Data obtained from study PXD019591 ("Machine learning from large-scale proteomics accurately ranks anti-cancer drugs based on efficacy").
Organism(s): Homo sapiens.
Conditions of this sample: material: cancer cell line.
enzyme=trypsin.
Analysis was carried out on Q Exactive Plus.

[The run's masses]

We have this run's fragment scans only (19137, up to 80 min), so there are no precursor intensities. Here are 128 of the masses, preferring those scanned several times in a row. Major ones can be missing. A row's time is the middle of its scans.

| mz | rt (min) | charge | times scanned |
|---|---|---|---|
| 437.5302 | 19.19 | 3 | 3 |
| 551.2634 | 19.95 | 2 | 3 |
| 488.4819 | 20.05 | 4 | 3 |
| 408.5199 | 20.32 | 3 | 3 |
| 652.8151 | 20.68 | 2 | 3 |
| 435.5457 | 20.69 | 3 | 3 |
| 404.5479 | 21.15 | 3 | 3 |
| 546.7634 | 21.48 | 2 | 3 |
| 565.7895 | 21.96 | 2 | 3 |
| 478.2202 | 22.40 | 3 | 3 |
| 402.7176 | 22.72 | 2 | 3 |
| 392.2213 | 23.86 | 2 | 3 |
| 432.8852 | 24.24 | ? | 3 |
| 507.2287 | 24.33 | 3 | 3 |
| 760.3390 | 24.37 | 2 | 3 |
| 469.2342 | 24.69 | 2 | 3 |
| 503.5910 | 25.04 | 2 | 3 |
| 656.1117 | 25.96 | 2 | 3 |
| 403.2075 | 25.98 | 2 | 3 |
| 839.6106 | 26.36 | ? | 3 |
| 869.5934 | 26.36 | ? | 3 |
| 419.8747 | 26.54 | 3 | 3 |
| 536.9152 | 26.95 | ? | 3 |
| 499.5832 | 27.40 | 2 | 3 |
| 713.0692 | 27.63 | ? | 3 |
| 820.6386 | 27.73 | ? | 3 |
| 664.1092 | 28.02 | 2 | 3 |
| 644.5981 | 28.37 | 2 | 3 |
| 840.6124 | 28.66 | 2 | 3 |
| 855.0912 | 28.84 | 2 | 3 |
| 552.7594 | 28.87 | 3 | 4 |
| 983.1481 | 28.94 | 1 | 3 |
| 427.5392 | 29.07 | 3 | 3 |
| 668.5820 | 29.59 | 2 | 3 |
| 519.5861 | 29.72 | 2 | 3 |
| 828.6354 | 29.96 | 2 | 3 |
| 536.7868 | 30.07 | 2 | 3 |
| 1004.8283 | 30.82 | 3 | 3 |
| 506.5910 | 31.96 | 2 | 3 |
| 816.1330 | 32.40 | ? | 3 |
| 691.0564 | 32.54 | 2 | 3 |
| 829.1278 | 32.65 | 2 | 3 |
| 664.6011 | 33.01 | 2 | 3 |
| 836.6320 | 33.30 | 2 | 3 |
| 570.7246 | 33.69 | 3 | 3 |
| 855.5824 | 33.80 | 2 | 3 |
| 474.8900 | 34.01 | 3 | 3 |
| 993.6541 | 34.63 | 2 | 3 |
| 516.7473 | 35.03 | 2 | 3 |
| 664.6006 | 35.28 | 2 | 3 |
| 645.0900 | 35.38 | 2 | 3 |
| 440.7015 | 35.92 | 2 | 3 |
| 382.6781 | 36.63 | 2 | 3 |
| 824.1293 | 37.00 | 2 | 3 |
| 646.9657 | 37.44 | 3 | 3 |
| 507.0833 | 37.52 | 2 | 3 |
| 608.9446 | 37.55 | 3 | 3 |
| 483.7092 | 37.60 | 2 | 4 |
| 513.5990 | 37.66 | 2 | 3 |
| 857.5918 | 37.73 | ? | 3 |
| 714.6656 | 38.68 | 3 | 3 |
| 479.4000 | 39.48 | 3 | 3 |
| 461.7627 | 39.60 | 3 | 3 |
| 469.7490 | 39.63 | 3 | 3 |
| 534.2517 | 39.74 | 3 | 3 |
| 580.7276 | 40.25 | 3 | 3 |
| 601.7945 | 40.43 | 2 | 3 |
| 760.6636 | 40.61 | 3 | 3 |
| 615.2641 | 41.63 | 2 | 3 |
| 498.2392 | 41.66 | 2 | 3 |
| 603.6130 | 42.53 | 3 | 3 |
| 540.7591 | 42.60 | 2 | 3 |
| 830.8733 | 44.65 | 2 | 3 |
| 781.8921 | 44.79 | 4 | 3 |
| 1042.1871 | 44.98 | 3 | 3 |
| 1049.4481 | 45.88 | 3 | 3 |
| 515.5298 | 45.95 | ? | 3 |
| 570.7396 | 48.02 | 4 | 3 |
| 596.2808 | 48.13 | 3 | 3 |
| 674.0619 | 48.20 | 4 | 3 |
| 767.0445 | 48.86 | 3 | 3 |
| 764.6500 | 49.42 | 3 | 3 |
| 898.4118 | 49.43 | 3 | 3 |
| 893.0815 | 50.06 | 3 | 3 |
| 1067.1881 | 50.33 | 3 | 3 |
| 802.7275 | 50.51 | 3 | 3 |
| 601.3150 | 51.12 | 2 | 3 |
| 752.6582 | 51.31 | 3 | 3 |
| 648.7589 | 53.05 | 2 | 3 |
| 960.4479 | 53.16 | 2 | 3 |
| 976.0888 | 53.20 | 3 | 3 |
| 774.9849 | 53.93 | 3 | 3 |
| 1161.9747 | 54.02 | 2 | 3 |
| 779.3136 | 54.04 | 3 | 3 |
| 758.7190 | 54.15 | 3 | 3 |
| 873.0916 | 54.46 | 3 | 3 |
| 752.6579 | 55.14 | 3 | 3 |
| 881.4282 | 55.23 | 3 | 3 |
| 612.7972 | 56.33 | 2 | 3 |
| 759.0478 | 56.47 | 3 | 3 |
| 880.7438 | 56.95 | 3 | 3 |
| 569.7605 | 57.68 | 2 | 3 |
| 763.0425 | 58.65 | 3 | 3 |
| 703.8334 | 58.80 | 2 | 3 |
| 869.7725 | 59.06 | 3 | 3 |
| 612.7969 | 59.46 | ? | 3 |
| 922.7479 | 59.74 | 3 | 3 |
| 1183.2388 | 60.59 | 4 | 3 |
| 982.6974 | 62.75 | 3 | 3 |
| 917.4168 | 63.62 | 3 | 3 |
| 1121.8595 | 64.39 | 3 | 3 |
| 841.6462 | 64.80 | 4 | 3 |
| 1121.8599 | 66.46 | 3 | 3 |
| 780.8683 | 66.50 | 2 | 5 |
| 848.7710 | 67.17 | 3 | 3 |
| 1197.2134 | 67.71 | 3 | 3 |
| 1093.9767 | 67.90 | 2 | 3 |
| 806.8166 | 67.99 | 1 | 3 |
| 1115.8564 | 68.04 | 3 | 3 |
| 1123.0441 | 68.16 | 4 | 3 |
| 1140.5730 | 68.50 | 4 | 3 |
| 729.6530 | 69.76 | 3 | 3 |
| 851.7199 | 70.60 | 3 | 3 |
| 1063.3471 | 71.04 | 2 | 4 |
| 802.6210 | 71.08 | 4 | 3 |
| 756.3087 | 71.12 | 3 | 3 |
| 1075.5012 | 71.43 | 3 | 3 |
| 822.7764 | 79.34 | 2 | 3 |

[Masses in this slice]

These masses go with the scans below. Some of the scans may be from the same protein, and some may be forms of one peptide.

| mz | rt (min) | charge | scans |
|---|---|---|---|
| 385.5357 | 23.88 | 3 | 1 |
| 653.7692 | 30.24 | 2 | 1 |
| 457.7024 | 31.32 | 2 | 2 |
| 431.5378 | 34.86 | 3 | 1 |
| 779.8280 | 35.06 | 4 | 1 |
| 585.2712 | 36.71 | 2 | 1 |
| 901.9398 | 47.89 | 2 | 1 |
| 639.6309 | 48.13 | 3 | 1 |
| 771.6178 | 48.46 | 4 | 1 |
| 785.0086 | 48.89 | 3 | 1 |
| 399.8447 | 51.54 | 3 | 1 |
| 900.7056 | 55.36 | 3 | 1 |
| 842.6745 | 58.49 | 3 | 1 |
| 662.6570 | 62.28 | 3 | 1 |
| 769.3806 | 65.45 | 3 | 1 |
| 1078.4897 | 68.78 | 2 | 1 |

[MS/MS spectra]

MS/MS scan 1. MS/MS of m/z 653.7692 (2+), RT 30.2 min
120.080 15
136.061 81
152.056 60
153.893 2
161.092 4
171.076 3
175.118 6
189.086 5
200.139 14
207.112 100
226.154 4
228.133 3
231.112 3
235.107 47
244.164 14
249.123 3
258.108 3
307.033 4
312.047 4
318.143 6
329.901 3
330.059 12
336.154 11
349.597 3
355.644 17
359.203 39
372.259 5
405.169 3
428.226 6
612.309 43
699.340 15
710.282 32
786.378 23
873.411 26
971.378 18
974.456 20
Labelled peaks:
175.118	y1 +R
359.203	y3 +PS
710.282	y6 +PSS(+79.97)
355.644	y6++
971.378	y9 +SSS
235.107	b2 +SF
336.154	b3 +T
428.226	y4-H3PO4
612.309	y6-H3PO4
699.340	y7-H3PO4
786.378	y8-H3PO4
974.456	y10-H3PO4
318.143	b3-H2O
207.112	a2
161.092	int. TS-CO
171.076	int. TS-H2O
189.086	int. TS
231.112	int. FT-H2O
249.123	int. FT
120.080	Imm-F
ID: SFTSSSPSS(+79.97)PSR [probable]

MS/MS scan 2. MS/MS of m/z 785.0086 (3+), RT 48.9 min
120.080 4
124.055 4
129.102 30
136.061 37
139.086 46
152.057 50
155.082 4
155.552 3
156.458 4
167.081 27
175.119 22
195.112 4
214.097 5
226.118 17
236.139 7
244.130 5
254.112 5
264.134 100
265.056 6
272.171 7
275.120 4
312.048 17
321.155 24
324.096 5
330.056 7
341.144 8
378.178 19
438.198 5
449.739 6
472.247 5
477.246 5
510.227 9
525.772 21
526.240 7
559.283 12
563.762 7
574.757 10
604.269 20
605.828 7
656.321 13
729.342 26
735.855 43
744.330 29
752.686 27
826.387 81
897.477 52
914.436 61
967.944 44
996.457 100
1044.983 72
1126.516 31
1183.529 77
Labelled peaks:
175.119	y1 +R
510.227	y4 +YGD
744.330	y6 +SF
914.436	y8 +GL
1126.516	y10 +PD
563.762	y10++
1183.529	y11 +G
656.321	y12++ +K
826.387	y15++ +PQD
967.944	y18++ +GPE
996.457	y19++ +G
1044.983	y20++ +P
729.342	y21+++ +P
265.056	b2 +S(+79.97)P
167.081	b2-H3PO4
264.134	b3-H3PO4
321.155	b4-H3PO4
378.178	b5-H3PO4
604.269	b7-H3PO4
155.082	int. PG
195.112	int. PP
226.118	int. PQ
244.130	int. DK
341.144	int. PQD
438.198	int. PGGPE
120.080	Imm-F
ID: S(+79.97)PPGGPEPQDKGPDGLSFYGDR [secure]

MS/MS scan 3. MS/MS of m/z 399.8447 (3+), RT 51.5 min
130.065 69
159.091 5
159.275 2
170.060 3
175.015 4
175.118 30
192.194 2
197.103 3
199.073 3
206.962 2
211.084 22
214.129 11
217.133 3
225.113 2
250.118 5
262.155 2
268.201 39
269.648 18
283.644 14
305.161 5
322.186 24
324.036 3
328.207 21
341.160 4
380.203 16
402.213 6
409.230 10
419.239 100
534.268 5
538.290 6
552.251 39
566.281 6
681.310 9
Labelled peaks:
175.118	y1 +R
322.186	y2 +F
419.239	y3 +P
534.268	y4 +D
214.129	b2 +RG
305.161	y2-NH3
402.213	y3-NH3
197.103	b2-NH3
380.203	b4-H3PO4
566.281	b5-H3PO4
283.644	b5-H3PO4++
681.310	b6-H3PO4
341.160	b6-H3PO4++
159.091	Imm-W
ID: RGPS(+79.97)WDPFR [secure]

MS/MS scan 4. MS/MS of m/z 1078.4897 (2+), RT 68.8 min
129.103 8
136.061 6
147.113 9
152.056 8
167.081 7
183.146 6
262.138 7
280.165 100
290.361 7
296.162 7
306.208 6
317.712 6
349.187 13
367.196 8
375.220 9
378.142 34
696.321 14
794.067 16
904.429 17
Labelled peaks:
147.113	y1 +K
262.138	y2 +D
375.220	y3 +L
904.429	y8
378.142	b3 +S(+79.97)PL
129.103	y1-H2O
167.081	b2-H3PO4
280.165	b3-H3PO4
367.196	b4-H3PO4
696.321	b7-H3PO4
ID: S(+79.97)PLSAEELMTIEDEGVLDK [probable]

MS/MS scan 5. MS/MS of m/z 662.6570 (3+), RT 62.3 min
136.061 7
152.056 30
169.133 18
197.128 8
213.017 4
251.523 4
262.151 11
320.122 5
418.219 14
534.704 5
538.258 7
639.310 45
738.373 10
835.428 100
Labelled peaks:
262.151	y2 +SR
538.258	y4 +FE
639.310	y5 +T
738.373	y6 +V
835.428	y7 +P
418.219	y7++
169.133	int. PV-CO
197.128	int. PV
ID: LATQS(+79.97)NEITIPVTFESR [uncertain] / LAT(+79.97)QSNEITIPVTFESR [outside chance] / LATQSNEIT(+79.97)IPVTFESR [outside chance]
These differ only in where the modification sits.

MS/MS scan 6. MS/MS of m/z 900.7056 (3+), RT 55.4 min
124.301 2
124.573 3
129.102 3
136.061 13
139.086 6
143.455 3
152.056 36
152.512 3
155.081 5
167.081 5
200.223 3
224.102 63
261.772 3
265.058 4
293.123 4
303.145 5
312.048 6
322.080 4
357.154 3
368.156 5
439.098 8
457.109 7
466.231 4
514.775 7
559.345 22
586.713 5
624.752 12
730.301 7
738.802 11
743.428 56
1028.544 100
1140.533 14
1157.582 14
Labelled peaks:
559.345	y5
743.428	y7 +PS
1028.544	y10 +PGM
514.775	y10++
1157.582	y11 +E
265.058	b2 +S(+79.97)P
322.080	b3 +G
129.102	y1-H2O
167.081	b2-H3PO4
224.102	b3-H3PO4
368.156	b5-H3PO4
155.081	int. PG
ID: S(+79.97)PGSGSQS(+79.97)SGWHEVEPGMPSPTTLK [outside chance] / S(+79.97)PGSGSQSS(+79.97)GWHEVEPGMPSPTTLK [outside chance] / S(+79.97)PGSGS(+79.97)QSSGWHEVEPGMPSPTTLK [outside chance] / S(+79.97)PGS(+79.97)GSQSSGWHEVEPGMPSPTTLK [outside chance]
These differ only in where the modification sits.

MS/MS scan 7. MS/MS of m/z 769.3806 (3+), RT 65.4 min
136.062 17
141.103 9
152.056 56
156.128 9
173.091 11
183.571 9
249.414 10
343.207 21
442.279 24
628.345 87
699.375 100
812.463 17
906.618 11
Labelled peaks:
343.207	y3 +PAR
442.279	y4 +V
628.345	y6 +GE
699.375	y7 +A
812.463	y8 +L
173.091	b2 +TA
ID: TALPTSGSS(+79.97)AGELELLAGEVPAR [outside chance] / TALPTSGS(+79.97)SAGELELLAGEVPAR [outside chance] / TALPTS(+79.97)GSSAGELELLAGEVPAR [outside chance] / TALPT(+79.97)SGSSAGELELLAGEVPAR [outside chance]
These differ only in where the modification sits.

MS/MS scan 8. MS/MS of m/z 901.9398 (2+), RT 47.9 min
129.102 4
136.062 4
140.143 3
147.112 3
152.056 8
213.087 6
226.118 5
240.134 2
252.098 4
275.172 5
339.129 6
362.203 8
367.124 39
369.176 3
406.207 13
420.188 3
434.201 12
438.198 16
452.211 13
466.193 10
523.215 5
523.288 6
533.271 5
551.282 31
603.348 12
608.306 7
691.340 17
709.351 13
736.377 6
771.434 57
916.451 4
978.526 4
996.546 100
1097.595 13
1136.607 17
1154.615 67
Labelled peaks:
147.112	y1 +K
275.172	y3 +GA
362.203	y4 +S
603.348	y7 +GLA
771.434	y9 +PA
996.546	y11 +PQ
1097.595	y12 +T
1154.615	y13 +G
129.102	y1-H2O
1136.607	y13-H2O
240.134	b3-H3PO4
452.211	b5-H3PO4
551.282	b6-H3PO4
608.306	b7-H3PO4
709.351	b8-H3PO4
213.087	int. PD
226.118	int. PQ
369.176	int. GPDV
ID: LS(+79.97)GPDVGTPQPAGLASGAK [secure]

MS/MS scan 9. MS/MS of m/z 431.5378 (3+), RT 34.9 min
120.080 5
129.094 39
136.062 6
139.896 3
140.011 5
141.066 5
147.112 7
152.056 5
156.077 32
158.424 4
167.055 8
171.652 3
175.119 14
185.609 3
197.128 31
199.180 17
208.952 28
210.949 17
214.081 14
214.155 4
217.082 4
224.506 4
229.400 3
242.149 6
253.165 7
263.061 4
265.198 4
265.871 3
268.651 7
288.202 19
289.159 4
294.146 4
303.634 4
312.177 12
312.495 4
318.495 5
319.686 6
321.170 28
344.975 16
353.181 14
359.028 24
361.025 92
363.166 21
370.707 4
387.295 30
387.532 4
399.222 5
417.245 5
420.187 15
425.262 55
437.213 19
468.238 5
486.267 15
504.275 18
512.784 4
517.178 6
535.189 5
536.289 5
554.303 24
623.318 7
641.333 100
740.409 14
Labelled peaks:
156.077	y1 +H
312.177	y2 +R
425.262	y3 +I
554.303	y4 +E
641.333	y5 +S
321.170	y5++
740.409	y6 +V
370.707	y6++
399.222	y7++ +G
242.149	b2 +QL
536.289	y4-H2O
268.651	y4-H2O++
623.318	y5-H2O
535.189	b5-H2O
214.155	a2
486.267	int. SEIR
ID: QLS(+79.97)SGVSEIRH [favoured] / QLSS(+79.97)GVSEIRH [outside chance]
These differ only in where the modification sits.

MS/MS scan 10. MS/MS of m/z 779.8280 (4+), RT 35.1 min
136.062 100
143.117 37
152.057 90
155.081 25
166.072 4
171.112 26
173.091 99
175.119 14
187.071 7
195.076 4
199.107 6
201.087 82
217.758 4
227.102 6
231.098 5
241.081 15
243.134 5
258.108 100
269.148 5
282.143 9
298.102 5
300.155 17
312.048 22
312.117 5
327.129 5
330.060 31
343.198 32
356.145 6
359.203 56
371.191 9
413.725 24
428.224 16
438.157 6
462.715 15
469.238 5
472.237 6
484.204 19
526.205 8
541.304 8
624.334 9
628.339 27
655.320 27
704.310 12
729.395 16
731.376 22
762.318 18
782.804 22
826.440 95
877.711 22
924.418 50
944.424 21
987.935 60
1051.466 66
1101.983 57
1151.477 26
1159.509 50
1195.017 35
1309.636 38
Labelled peaks:
175.119	y1 +R
359.203	y3 +PS
526.205	y4 +S(+79.97)
924.418	y8
462.715	y8++
704.310	y12++
1151.477	y21++
201.087	b2 +AE
258.108	b3 +G
371.191	b4 +L
428.224	y4-H3PO4
541.304	y5-H3PO4
628.339	y6-H3PO4
729.395	y7-H3PO4
826.440	y8-H3PO4
413.725	y8-H3PO4++
1309.636	y12-H3PO4
655.320	y12-H3PO4++
944.424	y17-H3PO4++
987.935	y18-H3PO4++
173.091	a2
343.198	a4
143.117	int. GL-CO
171.112	int. GL
187.071	int. EG
199.107	int. PT
227.102	int. PE
243.134	int. LE
282.143	int. EGL-H2O
300.155	int. EGL
356.145	int. PEE
484.204	int. PEEQ
ID: AEGLEEADTGASGC(+57.02)HSHPEEQPTSIS(+79.97)PSR [secure]

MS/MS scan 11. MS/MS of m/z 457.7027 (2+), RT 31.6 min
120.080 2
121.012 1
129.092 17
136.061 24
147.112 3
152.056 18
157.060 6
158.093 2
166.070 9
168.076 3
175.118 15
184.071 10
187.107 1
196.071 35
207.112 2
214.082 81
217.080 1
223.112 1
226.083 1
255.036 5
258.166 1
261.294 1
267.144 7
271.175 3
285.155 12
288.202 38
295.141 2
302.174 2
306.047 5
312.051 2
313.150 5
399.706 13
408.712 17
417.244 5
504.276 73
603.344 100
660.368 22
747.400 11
Labelled peaks:
175.118	y1 +R
288.202	y2 +I
417.244	y3 +E
504.276	y4 +S
603.344	y5 +V
302.174	y5++
660.368	y6 +G
747.400	y7 +S
255.036	b2 +S(+79.97)S
158.093	y1-NH3
271.175	y2-NH3
157.060	b2-H3PO4
214.082	b3-H3PO4
313.150	b4-H3PO4
408.712	p-H3PO4++
187.107	int. VS
217.080	int. SE
ID: S(+79.97)SGVSEIR [probable] / SS(+79.97)GVSEIR [outside chance]
These differ only in where the modification sits.

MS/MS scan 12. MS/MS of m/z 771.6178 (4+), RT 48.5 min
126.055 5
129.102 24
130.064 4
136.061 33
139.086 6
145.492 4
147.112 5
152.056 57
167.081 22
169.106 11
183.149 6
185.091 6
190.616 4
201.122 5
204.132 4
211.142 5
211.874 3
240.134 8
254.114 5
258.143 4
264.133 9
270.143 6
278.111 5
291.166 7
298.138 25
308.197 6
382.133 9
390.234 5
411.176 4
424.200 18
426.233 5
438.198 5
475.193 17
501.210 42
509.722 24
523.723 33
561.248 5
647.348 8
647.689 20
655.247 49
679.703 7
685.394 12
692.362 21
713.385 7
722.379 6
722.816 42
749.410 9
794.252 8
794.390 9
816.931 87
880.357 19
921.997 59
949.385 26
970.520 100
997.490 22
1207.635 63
Labelled peaks:
147.112	y1 +K
204.132	y2 +G
291.166	y3 +S
390.234	y4 +V
997.490	y10
1207.635	y12 +PI
816.931	y16++
921.997	y18++ +PL
970.520	y19++ +P
647.348	y19+++
679.703	y20+++ +P
411.176	b3 +C(+57.02)LH
655.247	b5 +ED
880.357	b7 +PQ
129.102	y1-H2O
949.385	b8-H3PO4
475.193	b8-H3PO4++
523.723	b9-H3PO4++
183.149	int. PL-CO
201.122	int. TV
211.142	int. PL
240.134	int. EK-H2O
258.143	int. EK
298.138	int. PAE
308.197	int. PPL
382.133	int. HED
426.233	int. PAEK
ID: C(+57.02)LHEDPQS(+79.97)PPPLPAEKPIGNTFSTVSGK [probable]

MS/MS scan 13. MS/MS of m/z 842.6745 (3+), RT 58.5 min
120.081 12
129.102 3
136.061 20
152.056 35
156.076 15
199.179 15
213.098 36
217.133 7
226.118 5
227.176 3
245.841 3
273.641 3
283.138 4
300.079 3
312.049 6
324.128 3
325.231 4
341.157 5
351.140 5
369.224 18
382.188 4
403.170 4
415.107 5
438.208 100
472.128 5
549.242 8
Labelled peaks:
156.076	y1 +H
213.098	y2 +G
341.157	y3 +Q
438.208	y4 +P
227.176	b2 +LL
324.128	y3-NH3
549.242	y5-NH3
199.179	a2
226.118	int. QP
283.138	int. PQG
120.081	Imm-F
ID: LLSVHDFDFEGDS(+79.97)DDSTQPQGH [outside chance] / LLSVHDFDFEGDSDDS(+79.97)TQPQGH [outside chance] / LLS(+79.97)VHDFDFEGDSDDSTQPQGH [outside chance] / LLSVHDFDFEGDSDDST(+79.97)QPQGH [outside chance]
These differ only in where the modification sits.

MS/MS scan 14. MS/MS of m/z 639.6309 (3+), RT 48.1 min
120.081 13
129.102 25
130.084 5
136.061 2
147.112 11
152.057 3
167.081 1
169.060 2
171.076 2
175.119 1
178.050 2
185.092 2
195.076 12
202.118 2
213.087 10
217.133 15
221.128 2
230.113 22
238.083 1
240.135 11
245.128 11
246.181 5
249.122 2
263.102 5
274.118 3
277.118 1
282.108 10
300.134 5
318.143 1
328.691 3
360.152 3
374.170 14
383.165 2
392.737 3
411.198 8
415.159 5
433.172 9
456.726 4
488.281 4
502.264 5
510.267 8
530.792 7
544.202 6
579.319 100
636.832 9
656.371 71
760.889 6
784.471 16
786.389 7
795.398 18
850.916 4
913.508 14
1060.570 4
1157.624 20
Labelled peaks:
147.112	y1 +K
246.181	y2 +V
488.281	y4 +NQ
656.371	y6 +PA
328.691	y6++
784.471	y7 +K
392.737	y7++
913.508	y8 +E
1060.570	y9 +F
530.792	y9++
1157.624	y10 +P
579.319	y10++
636.832	y11++ +D
760.889	y13++ +TF
230.113	b2 +TQ
129.102	y1-H2O
130.084	y1-NH3
795.398	y14-H3PO4++
213.087	b2-NH3
202.118	a2
217.133	int. PF-CO
221.128	int. TF-CO
245.128	int. PF
249.122	int. TF
263.102	int. FD
277.118	int. FE
360.152	int. FDP
374.170	int. PFE
411.198	int. PANQ
502.264	int. PFEK
510.267	int. PANQV
120.081	Imm-F
ID: TQS(+79.97)TFDPFEKPANQVK [probable] / TQST(+79.97)FDPFEKPANQVK [outside chance]
These differ only in where the modification sits.

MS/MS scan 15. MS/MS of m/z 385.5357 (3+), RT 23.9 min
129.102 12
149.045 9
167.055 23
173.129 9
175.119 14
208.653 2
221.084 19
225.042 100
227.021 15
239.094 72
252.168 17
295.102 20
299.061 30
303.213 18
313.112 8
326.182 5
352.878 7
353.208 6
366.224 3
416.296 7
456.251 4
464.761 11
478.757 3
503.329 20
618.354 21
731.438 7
Labelled peaks:
175.119	y1 +R
303.213	y2 +K
416.296	y3 +L
208.653	y3++
503.329	y4 +S
252.168	y4++
618.354	y5 +D
731.438	y6 +L
366.224	y6++
464.761	y8-H3PO4++
326.182	b3-H3PO4
352.878	p-H3PO4+++
ID: KS(+79.97)QLDSLKR [secure]

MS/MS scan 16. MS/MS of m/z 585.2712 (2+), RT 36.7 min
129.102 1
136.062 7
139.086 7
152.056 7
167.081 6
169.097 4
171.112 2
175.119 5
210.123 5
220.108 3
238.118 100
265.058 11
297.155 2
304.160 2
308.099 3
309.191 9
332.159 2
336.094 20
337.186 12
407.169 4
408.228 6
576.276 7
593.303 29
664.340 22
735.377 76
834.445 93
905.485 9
Labelled peaks:
175.119	y1 +R
593.303	y5
297.155	y5++
664.340	y6 +A
735.377	y7 +A
834.445	y8 +V
905.485	y9 +A
265.058	b2 +S(+79.97)P
336.094	b3 +A
167.081	b2-H3PO4
238.118	b3-H3PO4
337.186	b4-H3PO4
408.228	b5-H3PO4
308.099	a3
169.097	int. PA
171.112	int. AV
332.159	int. PAY
ID: S(+79.97)PAVAAPAYSR [secure]

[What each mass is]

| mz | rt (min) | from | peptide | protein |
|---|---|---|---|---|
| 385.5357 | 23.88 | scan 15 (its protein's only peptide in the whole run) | KS(+79.97)QLDSLKR | LPIN1 (rests on one peptide) |
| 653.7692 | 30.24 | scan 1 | SFTSSSPSS(+79.97)PSR | SORBS2 |
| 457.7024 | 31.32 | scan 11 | S(+79.97)SGVSEIR (site uncertain) | HSPB1 |
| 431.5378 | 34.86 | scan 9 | QLS(+79.97)SGVSEIRH (site uncertain) | HSPB1 |
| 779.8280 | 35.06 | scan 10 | AEGLEEADTGASGC(+57.02)HSHPEEQPTSIS(+79.97)PSR | MLPH |
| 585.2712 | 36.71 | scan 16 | S(+79.97)PAVAAPAYSR | HSPB1 |
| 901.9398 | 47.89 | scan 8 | LS(+79.97)GPDVGTPQPAGLASGAK | PAK4 |
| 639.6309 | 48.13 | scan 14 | TQS(+79.97)TFDPFEKPANQVK (site uncertain) | CDK14 |
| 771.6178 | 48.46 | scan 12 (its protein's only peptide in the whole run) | C(+57.02)LHEDPQS(+79.97)PPPLPAEKPIGNTFSTVSGK | SH3D19 (rests on one peptide) |
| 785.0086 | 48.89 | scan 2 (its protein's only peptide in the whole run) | S(+79.97)PPGGPEPQDKGPDGLSFYGDR | CARD10 (rests on one peptide) |
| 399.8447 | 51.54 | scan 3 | RGPS(+79.97)WDPFR | HSPB1 |
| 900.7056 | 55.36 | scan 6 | S(+79.97)PGSGSQS(+79.97)SGWHEVEPGMPSPTTLK (site uncertain) | NFIA |
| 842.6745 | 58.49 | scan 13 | LLSVHDFDFEGDS(+79.97)DDSTQPQGH (only a guess) | MLPH, if the peptide is right |
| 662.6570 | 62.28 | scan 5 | LATQS(+79.97)NEITIPVTFESR (site uncertain) | HSPB1 |
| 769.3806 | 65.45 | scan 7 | TALPTSGSS(+79.97)AGELELLAGEVPAR (site uncertain) | EPN1 |
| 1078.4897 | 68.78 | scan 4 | S(+79.97)PLSAEELMTIEDEGVLDK | SMTN |

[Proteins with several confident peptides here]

- Scans 3, 5, 9, 11 and 16: 5 peptides of Heat shock protein beta-1 (HSPB1, P04792). These scans cover residues 12-20, 65-75, 80-90 and 172-188 of its 205 residues.